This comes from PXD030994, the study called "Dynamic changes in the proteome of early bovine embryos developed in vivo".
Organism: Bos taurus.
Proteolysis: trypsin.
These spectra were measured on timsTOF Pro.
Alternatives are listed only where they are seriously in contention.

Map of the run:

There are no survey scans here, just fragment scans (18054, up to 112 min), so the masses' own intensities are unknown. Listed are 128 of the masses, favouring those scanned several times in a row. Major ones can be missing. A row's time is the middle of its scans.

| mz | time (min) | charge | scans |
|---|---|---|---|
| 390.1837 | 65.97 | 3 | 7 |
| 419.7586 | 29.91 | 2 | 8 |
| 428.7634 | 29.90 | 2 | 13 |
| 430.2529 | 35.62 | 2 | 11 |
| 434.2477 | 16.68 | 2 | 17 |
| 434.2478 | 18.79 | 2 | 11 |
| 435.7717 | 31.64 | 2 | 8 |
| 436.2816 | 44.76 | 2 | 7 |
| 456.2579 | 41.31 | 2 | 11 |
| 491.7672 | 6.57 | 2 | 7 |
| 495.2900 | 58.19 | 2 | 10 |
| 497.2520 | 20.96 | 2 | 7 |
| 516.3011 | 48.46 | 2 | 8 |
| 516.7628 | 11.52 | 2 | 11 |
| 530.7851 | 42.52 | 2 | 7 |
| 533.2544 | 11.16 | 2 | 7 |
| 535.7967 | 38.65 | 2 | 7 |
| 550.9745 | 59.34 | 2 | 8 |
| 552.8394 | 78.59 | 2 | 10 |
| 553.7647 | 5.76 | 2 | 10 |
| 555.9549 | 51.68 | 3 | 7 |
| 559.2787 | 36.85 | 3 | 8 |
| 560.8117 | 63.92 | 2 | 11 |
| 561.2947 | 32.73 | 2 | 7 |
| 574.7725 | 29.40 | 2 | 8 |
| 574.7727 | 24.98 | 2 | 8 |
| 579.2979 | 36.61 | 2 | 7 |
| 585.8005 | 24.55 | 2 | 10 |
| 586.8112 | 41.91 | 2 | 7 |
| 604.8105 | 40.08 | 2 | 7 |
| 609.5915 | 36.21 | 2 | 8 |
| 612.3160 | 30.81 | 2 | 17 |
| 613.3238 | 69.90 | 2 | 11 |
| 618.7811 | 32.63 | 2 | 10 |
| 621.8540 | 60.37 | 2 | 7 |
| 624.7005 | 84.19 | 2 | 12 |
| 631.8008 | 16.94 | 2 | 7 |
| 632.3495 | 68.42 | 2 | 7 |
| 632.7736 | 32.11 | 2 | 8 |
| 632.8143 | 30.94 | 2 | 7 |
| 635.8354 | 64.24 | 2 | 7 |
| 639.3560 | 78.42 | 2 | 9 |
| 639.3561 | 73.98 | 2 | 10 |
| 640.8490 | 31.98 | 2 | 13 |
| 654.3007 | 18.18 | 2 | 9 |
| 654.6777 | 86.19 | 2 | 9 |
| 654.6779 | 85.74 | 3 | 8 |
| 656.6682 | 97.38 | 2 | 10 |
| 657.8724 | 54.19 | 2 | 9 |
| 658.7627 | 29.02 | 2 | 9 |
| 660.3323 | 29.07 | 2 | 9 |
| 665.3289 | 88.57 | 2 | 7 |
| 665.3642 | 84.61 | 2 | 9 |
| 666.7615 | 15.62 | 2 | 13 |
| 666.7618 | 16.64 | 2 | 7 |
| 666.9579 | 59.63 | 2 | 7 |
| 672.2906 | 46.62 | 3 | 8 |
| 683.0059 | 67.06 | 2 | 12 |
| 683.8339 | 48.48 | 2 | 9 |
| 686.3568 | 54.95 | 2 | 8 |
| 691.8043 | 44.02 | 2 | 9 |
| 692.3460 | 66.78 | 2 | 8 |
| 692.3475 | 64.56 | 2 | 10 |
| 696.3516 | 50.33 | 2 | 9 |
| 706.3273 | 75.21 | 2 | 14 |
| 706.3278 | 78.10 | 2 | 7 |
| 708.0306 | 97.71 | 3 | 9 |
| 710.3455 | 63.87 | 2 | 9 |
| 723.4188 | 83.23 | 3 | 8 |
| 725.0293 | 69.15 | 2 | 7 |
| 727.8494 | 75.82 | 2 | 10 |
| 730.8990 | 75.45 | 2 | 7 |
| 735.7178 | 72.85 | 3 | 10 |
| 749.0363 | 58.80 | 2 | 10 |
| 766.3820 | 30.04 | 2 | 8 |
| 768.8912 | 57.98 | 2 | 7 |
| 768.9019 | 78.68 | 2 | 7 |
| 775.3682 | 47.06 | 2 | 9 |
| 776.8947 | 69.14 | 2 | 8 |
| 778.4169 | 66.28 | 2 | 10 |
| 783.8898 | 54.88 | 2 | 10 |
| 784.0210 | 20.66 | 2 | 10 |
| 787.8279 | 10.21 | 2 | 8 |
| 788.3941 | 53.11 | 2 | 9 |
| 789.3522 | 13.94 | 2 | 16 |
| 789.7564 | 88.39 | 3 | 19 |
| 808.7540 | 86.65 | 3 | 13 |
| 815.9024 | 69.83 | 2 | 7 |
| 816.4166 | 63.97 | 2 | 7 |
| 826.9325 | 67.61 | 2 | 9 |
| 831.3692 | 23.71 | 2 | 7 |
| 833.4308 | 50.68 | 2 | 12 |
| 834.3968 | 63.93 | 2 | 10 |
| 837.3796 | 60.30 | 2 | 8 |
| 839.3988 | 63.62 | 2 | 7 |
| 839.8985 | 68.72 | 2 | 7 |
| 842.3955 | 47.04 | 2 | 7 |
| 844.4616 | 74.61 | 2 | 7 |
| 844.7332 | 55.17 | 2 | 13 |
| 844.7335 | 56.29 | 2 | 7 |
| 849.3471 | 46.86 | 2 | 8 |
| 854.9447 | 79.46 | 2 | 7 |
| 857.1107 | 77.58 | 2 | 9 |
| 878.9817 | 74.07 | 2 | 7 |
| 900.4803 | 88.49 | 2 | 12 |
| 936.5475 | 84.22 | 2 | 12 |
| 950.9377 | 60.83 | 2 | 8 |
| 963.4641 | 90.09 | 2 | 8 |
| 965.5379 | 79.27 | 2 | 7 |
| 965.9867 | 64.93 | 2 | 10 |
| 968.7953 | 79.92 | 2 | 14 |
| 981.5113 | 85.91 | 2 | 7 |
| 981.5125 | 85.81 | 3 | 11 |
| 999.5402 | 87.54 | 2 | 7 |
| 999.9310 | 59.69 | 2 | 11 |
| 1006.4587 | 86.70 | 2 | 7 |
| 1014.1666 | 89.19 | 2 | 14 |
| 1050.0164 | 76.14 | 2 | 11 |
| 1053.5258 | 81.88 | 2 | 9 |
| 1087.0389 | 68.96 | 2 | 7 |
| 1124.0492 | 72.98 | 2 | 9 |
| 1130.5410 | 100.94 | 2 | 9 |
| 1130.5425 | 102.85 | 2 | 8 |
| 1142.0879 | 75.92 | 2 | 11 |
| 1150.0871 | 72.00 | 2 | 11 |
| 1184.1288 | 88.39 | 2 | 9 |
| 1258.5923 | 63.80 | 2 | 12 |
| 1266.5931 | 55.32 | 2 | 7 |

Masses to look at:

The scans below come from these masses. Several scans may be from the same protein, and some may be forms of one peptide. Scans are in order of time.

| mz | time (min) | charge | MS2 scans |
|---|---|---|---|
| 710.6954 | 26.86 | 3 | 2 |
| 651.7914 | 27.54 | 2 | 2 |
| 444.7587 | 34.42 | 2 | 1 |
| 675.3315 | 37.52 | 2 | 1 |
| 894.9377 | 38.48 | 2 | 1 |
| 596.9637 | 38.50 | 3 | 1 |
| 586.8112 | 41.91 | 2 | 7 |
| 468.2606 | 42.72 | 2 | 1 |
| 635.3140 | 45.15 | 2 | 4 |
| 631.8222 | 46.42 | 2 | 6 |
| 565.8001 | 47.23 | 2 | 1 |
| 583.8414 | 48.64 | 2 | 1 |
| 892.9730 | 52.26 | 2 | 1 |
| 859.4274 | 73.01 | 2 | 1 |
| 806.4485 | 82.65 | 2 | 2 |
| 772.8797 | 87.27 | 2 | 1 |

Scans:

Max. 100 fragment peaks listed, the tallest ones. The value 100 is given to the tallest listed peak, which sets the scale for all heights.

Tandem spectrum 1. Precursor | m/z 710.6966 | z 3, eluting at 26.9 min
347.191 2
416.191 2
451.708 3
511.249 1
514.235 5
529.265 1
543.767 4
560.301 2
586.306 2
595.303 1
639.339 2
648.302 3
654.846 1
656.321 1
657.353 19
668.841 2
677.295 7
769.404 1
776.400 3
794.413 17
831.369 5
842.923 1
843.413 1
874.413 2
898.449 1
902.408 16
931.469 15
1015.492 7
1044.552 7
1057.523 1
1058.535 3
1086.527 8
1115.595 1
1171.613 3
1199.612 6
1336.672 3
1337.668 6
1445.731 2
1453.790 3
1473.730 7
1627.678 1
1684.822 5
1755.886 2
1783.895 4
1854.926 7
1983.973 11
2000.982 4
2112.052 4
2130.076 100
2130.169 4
Possible sequences:
#1 RDQNYPGAIAIHHPNVAEK 99%
Matched peaks: y3 (347.191), b7 2+ (416.191), b8 2+ (451.708), int. PNVAE (511.249), b4 (514.235), b10 2+ (543.767), y5 (560.301), y6-H2O (639.339), y6 (657.353), b12 2+ (668.841), b5 (677.295), y7-H2O (776.400), y7 (794.413), b7 (831.369), b15 2+ (842.923), a8 (874.413), b8 (902.408), y8 (931.469), b9 (1015.492), y9 (1044.552), a10 (1058.535), b10 (1086.527), y10 (1115.595), a11 (1171.613), b11 (1199.612), b12 (1336.672), a13 (1445.731), y14 (1453.790), b13 (1473.730), b15 (1684.822), a16 (1755.886), b16 (1783.895), b17 (1854.926), b18 (1983.973), precursor (2130.076)

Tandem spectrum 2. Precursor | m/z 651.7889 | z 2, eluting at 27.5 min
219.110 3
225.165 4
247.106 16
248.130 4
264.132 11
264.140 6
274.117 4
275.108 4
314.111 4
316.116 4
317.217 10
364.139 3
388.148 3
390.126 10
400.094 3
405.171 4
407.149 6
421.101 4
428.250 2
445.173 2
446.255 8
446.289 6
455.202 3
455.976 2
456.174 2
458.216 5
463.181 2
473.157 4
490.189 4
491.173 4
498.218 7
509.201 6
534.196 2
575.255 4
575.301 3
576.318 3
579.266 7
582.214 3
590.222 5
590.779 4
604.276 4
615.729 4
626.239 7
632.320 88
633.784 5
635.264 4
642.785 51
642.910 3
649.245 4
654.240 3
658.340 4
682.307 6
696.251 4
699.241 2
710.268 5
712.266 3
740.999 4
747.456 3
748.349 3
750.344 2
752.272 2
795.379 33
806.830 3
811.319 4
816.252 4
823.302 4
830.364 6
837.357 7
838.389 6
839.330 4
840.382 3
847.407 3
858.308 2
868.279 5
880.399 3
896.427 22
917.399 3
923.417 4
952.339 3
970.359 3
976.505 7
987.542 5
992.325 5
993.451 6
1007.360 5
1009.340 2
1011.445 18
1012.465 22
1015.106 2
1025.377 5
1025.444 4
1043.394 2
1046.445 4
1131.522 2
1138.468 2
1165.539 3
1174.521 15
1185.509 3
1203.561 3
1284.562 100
Possible sequences:
#1 QYDTYGEEGLK 99%
Matched peaks: a2 (264.132), b2-H2O (274.117), y3 (317.217), b3-NH3 (390.126), b3 (407.149), y4-H2O (428.250), y4 (446.255), b4-H2O (490.189), b4-NH3 (491.173), y5 (575.301), y6 (632.320), precursor-H2O 2+ (642.785), b5-NH3 (654.240), b6-H2O (710.268), y7 (795.379), b7-H2O (839.330), y8 (896.427), y9-H2O (993.451), y9 (1011.445), b9-H2O (1025.377), b9 (1043.394), b10-H2O (1138.468), y10 (1174.521)

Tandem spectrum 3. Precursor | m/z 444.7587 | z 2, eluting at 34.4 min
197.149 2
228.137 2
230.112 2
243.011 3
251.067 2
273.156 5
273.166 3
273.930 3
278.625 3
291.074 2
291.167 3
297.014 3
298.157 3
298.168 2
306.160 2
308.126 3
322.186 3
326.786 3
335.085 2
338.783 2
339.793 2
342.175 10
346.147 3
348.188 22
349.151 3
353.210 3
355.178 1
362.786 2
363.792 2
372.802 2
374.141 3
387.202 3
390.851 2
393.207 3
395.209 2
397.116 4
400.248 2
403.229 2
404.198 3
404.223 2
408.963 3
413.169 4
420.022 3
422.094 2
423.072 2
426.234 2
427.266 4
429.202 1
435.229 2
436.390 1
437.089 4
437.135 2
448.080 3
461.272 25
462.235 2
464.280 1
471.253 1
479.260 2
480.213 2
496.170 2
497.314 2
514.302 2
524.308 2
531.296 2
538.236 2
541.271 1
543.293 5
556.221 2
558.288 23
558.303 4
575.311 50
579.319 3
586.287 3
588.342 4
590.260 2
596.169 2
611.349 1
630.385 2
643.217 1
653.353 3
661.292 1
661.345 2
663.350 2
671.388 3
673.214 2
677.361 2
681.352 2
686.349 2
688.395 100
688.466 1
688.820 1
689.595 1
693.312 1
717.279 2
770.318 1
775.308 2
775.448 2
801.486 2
Possible sequences:
#1 SLINLGGSK 99%
Matched peaks: y3-H2O (273.156), y3 (291.167), int. NLGG (342.175), y4 (348.188), y5 (461.272), b5-NH3 (524.308), y6-NH3 (558.288), y6 (575.311), y7 (688.395), y8 (801.486)

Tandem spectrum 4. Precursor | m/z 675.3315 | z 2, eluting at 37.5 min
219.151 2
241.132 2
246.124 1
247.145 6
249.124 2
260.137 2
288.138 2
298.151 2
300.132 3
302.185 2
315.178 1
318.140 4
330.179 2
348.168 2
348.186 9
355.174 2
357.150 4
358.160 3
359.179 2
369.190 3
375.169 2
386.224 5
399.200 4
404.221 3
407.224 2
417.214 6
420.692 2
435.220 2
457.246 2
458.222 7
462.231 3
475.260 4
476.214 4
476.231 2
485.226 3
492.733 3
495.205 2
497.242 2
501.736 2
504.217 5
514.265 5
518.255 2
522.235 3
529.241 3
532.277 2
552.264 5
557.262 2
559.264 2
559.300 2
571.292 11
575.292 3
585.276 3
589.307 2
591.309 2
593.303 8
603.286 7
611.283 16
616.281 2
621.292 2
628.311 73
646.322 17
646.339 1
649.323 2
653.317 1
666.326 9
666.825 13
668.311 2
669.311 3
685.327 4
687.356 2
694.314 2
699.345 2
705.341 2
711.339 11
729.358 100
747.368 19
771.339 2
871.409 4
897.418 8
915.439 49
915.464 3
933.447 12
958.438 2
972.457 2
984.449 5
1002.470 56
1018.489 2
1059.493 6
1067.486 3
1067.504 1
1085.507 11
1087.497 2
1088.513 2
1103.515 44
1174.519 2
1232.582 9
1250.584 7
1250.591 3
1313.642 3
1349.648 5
Possible sequences:
#1 VFTSWTGGGAAAS[-18.0106]R 75%
#2 another sequence or form 25%
Matched peaks: a2 (219.151), b2 (247.145), y3-NH3 (298.151), y3 (315.178), b3-H2O (330.179), b3 (348.186), y4-NH3 (369.190), a4 (407.224), b4-H2O (417.214), b4 (435.220), y5 (457.246), y10 2+ (458.222), int. TSWT (476.214), y11-H2O 2+ (492.733), y6-NH3 (497.242), y11 2+ (501.736), y6 (514.265), y12 2+ (552.264), y7 (571.292), a5 (593.303), b5-H2O (603.286), y8-NH3 (611.283), b5 (621.292), y8 (628.311), precursor-H2O 2+ (666.326), precursor-NH3 2+ (666.825), y9-H2O (711.339), y9 (729.358), y10-H2O (897.418), y10 (915.439), y11-H2O (984.449), y11 (1002.470), y12-H2O (1085.507), b12-H2O (1088.513), y12 (1103.515), y13-H2O (1232.582), y13 (1250.591), precursor (1349.648)

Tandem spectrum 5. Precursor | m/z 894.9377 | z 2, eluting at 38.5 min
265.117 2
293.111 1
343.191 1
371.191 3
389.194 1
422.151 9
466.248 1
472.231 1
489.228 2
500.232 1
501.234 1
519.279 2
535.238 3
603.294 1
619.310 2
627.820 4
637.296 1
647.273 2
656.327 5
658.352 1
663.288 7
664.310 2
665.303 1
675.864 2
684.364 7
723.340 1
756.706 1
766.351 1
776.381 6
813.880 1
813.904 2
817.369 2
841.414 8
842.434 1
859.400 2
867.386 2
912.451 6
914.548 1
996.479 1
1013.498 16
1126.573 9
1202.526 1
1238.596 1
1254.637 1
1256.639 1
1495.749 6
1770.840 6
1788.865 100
Possible sequences:
#1 YEELQITAGQHGDSLK 99%
Matched peaks: a2 (265.117), b2 (293.111), int. ELQ (371.191), b3 (422.151), int. EELQ (500.232), y5 (519.279), b4 (535.238), y12-NH3 2+ (619.310), y12 2+ (627.820), y6 (656.327), b5 (663.288), b12 2+ (664.310), y13-NH3 2+ (675.864), y13 2+ (684.364), b6 (776.381), y8 (841.414), b7-H2O (859.400), y9 (912.451), y10-NH3 (996.479), y10 (1013.498), y11 (1126.573), y12 (1254.637), precursor (1788.865)

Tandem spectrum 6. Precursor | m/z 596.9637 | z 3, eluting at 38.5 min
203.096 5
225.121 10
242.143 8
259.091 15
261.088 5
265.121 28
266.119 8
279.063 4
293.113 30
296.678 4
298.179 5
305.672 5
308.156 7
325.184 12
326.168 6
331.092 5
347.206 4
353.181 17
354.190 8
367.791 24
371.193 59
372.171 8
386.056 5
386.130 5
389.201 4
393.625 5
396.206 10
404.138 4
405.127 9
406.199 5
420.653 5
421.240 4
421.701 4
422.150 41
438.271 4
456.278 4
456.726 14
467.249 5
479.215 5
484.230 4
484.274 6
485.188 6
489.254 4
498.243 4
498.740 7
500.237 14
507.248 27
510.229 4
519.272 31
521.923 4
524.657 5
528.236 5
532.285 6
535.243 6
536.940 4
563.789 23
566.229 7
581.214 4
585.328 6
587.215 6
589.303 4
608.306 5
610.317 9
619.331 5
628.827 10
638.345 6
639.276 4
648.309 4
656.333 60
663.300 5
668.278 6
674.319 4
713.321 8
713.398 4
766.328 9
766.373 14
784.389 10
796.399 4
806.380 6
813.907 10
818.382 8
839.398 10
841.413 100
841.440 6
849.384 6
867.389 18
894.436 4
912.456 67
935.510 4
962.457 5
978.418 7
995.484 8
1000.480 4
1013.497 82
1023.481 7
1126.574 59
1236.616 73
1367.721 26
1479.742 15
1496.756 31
The same neutral mass as scan 5, in a different charge state and at about the same time. Shared peaks include that scan's b4, b5, y5, y6, y8, y9, y10 and y11.
Possible sequences:
#1 YEELQITAGQHGDSLK 99%
Matched peaks: int. EE (259.091), a2 (265.121), b2 (293.113), int. ELQ-H2O (353.181), int. ELQ (371.193), int. EEL (372.171), b3-H2O (404.138), b3 (422.150), int. LQIT (456.278), y9 2+ (456.726), int. ELQI (484.274), y10-H2O 2+ (498.243), y10-NH3 2+ (498.740), y10 2+ (507.248), y5 (519.272), b4 (535.243), y11 2+ (563.789), y6 (656.333), b5 (663.300), b13-NH3 2+ (713.321), y7-H2O (766.373), y7 (784.389), y8 (841.413), y9-H2O (894.436), y9 (912.456), y10-H2O (995.484), y10 (1013.497), y11 (1126.574), y12-H2O (1236.616), y13 (1367.721), y14-NH3 (1479.742), y14 (1496.756)

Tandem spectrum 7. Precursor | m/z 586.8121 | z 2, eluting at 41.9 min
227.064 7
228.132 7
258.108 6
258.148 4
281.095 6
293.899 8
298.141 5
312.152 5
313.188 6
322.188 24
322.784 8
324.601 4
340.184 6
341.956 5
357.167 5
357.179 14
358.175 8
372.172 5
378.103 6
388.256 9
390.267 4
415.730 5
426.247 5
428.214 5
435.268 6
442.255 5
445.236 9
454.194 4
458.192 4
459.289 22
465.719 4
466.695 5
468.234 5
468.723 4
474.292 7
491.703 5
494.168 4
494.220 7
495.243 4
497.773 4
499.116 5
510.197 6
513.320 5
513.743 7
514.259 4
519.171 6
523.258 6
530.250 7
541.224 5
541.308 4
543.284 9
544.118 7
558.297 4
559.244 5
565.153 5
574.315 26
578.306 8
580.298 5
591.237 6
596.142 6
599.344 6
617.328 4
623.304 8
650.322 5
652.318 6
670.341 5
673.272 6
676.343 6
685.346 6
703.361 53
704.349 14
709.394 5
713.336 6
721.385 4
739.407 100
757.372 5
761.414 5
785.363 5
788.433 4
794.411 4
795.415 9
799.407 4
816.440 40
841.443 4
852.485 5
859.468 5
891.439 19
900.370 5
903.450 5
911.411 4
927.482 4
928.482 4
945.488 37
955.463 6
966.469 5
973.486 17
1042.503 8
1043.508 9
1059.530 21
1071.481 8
Possible sequences:
#1 LNELEDALQK 99%
Matched peaks: b2 (228.132), y2-NH3 (258.148), int. ALQ (313.188), b3 (357.179), int. ELE (372.172), y3 (388.256), int. DALQ (428.214), y4 (459.289), y5 (574.315), precursor-NH3 2+ (578.306), y6-H2O (685.346), y6 (703.361), a7 (757.372), b7 (785.363), y7-NH3 (799.407), y7 (816.440), y8-H2O (927.482), y8-H2O 13C (928.482), y8 (945.488), y9-NH3 (1042.503), y9-NH3 13C (1043.508), y9 (1059.530)
Likely interfering peptide: ALHIPEQLPR/2 at m/z 587.34, with b3 (322.188), b4 (435.268), y6 (739.407), y7 (852.485)

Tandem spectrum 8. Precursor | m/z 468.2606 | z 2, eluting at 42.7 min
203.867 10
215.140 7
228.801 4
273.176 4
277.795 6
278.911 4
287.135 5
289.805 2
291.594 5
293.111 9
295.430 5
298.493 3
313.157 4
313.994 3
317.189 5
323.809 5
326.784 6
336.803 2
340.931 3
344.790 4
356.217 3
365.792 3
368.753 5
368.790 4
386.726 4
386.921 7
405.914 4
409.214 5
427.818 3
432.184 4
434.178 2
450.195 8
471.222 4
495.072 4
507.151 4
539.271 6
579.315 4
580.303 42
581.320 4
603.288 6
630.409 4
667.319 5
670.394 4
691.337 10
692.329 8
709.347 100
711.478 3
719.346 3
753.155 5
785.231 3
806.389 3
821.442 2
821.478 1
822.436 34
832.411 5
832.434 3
Possible sequences:
#1 LLELYER 85%
#2 another sequence or form 15%
Matched peaks: y2-NH3 (287.135), int. YE (293.111), b3 (356.217), y3-NH3 (450.195), y4 (580.303), y5-H2O (691.337), y5-NH3 (692.329), y5 (709.347), y6 (822.436)

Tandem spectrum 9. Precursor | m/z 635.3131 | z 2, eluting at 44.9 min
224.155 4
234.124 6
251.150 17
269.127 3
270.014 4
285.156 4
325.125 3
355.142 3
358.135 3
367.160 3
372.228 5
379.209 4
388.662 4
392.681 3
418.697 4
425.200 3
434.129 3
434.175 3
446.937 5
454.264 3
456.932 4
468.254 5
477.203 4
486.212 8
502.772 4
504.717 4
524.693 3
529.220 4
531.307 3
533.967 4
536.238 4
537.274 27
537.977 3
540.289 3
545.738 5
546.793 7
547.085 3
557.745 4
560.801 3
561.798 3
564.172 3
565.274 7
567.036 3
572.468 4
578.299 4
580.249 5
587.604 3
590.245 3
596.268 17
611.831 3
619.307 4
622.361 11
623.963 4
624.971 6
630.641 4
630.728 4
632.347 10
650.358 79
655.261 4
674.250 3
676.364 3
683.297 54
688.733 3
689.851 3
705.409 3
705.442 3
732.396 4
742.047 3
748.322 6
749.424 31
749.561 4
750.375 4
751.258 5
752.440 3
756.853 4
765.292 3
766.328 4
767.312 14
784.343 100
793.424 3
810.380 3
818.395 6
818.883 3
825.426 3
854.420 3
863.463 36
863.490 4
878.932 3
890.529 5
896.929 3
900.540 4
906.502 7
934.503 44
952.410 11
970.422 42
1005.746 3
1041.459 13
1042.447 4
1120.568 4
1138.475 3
Possible sequences: none found

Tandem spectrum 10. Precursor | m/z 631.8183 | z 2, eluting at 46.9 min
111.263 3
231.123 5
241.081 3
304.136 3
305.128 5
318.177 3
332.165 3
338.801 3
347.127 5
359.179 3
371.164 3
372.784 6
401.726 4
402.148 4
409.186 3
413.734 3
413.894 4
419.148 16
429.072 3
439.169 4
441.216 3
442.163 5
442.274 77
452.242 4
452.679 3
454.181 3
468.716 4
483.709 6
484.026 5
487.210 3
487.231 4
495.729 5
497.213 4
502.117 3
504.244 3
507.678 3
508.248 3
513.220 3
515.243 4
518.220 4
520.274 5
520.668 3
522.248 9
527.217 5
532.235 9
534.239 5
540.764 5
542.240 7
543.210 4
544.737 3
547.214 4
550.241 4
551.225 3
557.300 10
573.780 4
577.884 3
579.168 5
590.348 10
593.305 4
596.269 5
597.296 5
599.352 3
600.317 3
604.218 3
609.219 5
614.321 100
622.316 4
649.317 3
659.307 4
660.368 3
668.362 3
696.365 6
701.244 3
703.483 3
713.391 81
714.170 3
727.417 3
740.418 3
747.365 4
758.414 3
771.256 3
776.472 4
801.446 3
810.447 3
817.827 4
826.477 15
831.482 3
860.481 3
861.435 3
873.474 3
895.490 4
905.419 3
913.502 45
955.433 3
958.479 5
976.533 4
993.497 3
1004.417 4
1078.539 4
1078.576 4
Possible sequences:
#1 EGYSLVGDPVAR 99%
Matched peaks: y8 2+ (413.734), b4-H2O (419.148), y4 (442.274), a5 (522.248), b5-H2O (532.235), b5 (550.241), y5 (557.300), y6-NH3 (597.296), y6 (614.321), b6 (649.317), y7-NH3 (696.365), y7 (713.391), y8 (826.477), y9-H2O (895.490), y9 (913.502)

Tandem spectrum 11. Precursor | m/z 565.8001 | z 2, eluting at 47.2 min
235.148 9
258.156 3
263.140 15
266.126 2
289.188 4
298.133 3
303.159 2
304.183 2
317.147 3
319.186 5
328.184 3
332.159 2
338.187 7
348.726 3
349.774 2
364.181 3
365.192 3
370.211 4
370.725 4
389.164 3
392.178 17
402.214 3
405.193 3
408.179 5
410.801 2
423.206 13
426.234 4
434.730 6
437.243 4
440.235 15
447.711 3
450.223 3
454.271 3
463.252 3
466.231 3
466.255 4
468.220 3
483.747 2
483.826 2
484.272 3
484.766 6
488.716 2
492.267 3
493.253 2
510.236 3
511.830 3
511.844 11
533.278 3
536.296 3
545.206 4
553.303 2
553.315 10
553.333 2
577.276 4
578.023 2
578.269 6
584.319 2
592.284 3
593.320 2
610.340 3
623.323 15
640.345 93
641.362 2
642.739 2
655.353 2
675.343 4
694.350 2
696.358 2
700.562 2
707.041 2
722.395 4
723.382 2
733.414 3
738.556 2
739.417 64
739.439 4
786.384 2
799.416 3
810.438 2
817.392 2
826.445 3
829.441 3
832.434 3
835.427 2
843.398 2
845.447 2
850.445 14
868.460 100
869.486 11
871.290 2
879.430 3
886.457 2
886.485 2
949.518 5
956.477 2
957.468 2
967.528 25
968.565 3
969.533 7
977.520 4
Possible sequences:
#1 YVEVSIHQR 99%
Matched peaks: a2 (235.148), b2 (263.140), int. VEV (328.184), a3 (364.181), y6 2+ (370.211), b3 (392.178), y3-NH3 (423.206), y7 2+ (434.730), y3 (440.235), y8 2+ (484.272), y4-NH3 (536.296), y4 (553.315), b5 (578.269), y5-NH3 (623.323), y5 (640.345), y6-NH3 (722.395), y6 (739.417), y7-H2O (850.445), y7 (868.460), y8-H2O (949.518), b8 (956.477), y8 (967.528)

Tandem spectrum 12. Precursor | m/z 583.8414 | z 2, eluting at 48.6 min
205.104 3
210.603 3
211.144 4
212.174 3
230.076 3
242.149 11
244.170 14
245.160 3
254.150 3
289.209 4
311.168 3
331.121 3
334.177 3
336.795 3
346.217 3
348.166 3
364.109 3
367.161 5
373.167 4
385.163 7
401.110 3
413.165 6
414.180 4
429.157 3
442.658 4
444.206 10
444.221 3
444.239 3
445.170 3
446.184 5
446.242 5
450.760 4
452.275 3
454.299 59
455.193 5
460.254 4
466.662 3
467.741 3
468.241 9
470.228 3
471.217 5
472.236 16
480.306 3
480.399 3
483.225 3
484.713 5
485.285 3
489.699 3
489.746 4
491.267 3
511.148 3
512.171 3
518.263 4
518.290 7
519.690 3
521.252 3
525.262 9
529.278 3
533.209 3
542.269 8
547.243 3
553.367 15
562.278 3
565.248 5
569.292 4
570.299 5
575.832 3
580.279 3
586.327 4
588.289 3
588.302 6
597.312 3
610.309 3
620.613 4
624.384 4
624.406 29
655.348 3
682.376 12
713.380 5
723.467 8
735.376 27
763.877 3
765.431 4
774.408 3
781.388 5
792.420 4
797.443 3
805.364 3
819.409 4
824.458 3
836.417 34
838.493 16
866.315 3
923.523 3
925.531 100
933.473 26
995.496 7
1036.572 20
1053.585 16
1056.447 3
Possible sequences:
#1 LQSDVAVPIPK 99%
Matched peaks: int. PI (211.144), b2 (242.149), b3-H2O (311.168), int. QSD (331.121), int. SDVA (373.167), b4 (444.206), y4 (454.299), y10-H2O 2+ (518.290), b5-H2O (525.262), y5 (553.367), y6 (624.406), b7 (713.380), y7 (723.467), b8-H2O (792.420), y8 (838.493), b9 (923.523), y9 (925.531), y10-NH3 (1036.572), y10 (1053.585)

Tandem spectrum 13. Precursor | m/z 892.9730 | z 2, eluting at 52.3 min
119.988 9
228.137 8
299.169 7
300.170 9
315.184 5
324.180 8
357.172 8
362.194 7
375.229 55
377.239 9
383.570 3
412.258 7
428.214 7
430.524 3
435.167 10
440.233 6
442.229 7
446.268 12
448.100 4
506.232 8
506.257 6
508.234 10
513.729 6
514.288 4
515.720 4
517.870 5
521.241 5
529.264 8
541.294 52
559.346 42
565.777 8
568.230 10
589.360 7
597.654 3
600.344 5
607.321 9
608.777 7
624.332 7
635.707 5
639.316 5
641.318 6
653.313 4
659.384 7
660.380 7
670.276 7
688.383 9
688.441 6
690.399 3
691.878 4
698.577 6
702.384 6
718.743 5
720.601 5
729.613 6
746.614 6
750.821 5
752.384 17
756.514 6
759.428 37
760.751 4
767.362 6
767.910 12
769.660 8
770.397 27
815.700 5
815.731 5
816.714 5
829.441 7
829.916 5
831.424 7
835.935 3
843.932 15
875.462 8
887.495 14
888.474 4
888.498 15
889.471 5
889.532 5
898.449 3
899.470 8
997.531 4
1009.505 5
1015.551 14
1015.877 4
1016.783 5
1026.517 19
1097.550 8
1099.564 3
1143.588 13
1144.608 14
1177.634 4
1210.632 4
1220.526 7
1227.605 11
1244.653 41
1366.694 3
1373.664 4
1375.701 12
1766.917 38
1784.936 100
Possible sequences:
#1 VQALETQQQAELASLR 99%
Matched peaks: b2 (228.137), b3 (299.169), y3 (375.229), b4 (412.258), int. QALE (442.229), y4 (446.268), b5 (541.294), y5 (559.346), b6-H2O (624.332), y6 (688.383), b7-H2O (752.384), y7 (759.428), b7 (770.397), y8 (887.495), y8 13C (888.498), b8 (898.449), y9-H2O (997.531), b9-NH3 (1009.505), y9 (1015.551), b9 (1026.517), b10 (1097.550), y10 (1143.588), y11-NH3 (1227.605), y11 (1244.653), precursor (1784.936)

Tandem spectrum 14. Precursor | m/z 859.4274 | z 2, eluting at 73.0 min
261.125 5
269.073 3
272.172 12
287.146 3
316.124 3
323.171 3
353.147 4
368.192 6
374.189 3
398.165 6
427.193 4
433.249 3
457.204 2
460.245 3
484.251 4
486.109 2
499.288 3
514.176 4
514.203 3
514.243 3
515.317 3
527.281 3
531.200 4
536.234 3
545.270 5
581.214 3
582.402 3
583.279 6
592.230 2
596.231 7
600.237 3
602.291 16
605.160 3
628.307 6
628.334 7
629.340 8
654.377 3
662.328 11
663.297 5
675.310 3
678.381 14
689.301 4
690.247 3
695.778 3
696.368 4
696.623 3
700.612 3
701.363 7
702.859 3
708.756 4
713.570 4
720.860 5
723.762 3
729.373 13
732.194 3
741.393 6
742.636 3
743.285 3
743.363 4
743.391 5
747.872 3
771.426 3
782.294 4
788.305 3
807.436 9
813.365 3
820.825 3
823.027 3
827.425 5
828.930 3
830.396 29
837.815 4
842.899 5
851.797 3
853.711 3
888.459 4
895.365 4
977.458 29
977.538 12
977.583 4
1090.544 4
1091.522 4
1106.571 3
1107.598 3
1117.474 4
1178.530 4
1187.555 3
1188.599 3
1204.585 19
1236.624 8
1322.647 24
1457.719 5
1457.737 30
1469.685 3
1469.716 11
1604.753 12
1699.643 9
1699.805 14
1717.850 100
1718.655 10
Possible sequences:
#1 LM[+15.9949]GPVNLFSDENIPR 99%
Matched peaks: b2 (261.125), y2 (272.172), int. GPVN (368.192), y4 (499.288), b6 (628.307), y5 (628.334), y13-NH3 2+ (720.860), y13 2+ (729.373), b7 (741.393), y6 (743.363), y7-NH3 (813.365), precursor-CH4SO 2+ (827.425), y7 (830.396), b8 (888.459), y8 (977.458), y9 (1090.544), y10-NH3 (1187.555), y10 (1204.585), y13 (1457.737), y14 (1604.753), precursor (1717.850)

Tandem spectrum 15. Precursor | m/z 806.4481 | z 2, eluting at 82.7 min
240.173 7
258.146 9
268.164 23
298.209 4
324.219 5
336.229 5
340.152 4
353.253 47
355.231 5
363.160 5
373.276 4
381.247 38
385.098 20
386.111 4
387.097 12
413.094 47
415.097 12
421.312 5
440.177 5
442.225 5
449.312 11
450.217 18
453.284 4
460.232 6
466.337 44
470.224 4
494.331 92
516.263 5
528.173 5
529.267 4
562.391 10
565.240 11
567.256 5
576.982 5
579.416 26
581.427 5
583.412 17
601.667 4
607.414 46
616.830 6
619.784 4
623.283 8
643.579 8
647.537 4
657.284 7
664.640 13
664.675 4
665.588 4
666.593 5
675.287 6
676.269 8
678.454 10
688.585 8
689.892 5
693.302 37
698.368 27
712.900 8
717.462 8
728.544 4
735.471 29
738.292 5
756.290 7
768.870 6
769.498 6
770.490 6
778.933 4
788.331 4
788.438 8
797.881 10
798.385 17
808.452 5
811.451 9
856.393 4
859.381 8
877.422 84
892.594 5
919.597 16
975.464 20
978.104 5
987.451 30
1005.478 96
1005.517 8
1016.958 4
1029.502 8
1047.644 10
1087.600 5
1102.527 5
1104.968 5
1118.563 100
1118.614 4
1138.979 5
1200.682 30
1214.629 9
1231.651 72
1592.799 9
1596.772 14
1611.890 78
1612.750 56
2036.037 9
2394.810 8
Possible sequences:
#1 GPLILLQAIQDSSEK 99%
Matched peaks: y2-H2O (258.146), b3 (268.164), a4 (353.253), int. LLQ (355.231), b4 (381.247), y4 (450.217), a5 (466.337), b5 (494.331), y5 (565.240), a6 (579.416), b6 (607.414), y6-H2O (675.287), y6-NH3 (676.269), int. PLILLQ (678.454), y6 (693.302), b7-H2O (717.462), b7 (735.471), y8 (877.422), b9 (919.597), y9 (1005.478), b10 (1047.644), y10 (1118.563), y11-NH3 (1214.629), y11 (1231.651), precursor (1611.890)

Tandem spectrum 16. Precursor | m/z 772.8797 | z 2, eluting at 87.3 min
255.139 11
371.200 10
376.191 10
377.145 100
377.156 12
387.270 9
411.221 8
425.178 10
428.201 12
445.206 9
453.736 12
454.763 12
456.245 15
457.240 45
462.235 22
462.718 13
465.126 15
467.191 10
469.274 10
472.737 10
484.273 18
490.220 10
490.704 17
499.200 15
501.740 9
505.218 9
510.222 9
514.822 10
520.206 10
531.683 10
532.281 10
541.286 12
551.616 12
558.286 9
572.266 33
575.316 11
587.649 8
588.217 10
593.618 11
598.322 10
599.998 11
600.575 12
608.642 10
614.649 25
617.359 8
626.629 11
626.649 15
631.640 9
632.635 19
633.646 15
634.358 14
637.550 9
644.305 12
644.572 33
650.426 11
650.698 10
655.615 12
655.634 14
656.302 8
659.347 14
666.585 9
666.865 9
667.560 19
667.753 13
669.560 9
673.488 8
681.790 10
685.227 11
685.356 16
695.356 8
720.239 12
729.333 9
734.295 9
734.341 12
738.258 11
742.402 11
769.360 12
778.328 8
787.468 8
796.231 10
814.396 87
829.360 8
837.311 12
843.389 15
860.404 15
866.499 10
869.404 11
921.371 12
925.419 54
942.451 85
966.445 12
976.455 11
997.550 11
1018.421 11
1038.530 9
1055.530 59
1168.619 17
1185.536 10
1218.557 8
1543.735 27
Possible sequences:
#1 FDNLLQEIDFYK 99%
Matched peaks: b3 (377.145), int. DNLL (456.245), y3 (457.240), y7-H2O 2+ (462.718), int. NLLQ (469.274), int. LLQE (484.273), b4 (490.220), y4 (572.266), y5 (685.356), y6 (814.396), b7-NH3 (843.389), b7 (860.404), y7-NH3 (925.419), y7 (942.451), y8-NH3 (1038.530), y8 (1055.530), y9 (1168.619), b10-NH3 (1218.557)

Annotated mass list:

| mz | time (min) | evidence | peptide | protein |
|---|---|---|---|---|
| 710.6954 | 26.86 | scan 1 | RDQNYPGAIAIHHPNVAEK | Protease 1 (P15636) of Achromobacter lyticus, a contaminant |
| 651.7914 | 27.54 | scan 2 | QYDTYGEEGLK | DNAJB11 |
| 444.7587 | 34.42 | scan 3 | SLINLGGSK | KRT1 (or a close relative) |
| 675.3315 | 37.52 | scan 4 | VFTSWTGGGAAAS[-18.0106]R (uncertain) | Protease 1 (P15636) of Achromobacter lyticus, a contaminant, if the peptide is right |
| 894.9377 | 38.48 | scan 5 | YEELQITAGQHGDSLK | KRT1 (or a close relative) |
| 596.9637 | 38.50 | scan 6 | YEELQITAGQHGDSLK | KRT1 (or a close relative) |
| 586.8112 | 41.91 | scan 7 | LNELEDALQK | KRT1 (or a close relative) |
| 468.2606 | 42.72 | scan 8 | LLELYER | ABCF2 |
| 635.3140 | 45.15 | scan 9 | no label | - |
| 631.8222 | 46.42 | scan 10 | EGYSLVGDPVAR | C7 |
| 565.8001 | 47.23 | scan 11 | YVEVSIHQR | ZP4 |
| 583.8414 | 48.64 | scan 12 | LQSDVAVPIPK | CRYZ |
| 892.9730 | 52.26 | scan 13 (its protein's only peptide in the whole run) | VQALETQQQAELASLR | ANGPT4 (rests on one peptide) |
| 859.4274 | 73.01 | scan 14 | LM[+15.9949]GPVNLFSDENIPR | MYBBP1A |
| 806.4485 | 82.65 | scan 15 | GPLILLQAIQDSSEK | ZP4 |
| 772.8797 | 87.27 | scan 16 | FDNLLQEIDFYK | KRT1 (or a close relative) |

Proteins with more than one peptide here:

- Scans 3, 5, 6, 7 and 16: 4 peptides of Keratin, type II cytoskeletal 1 (KRT1, G3N0V2). These scans cover residues 66-74, 301-312, 373-388 and 440-449 of its 606 residues.
- Scans 11 and 15: 2 peptides of Zona pellucida sperm-binding protein 4 (ZP4, Q9BH11). These scans cover residues 347-355 and 481-495 of its 534 residues.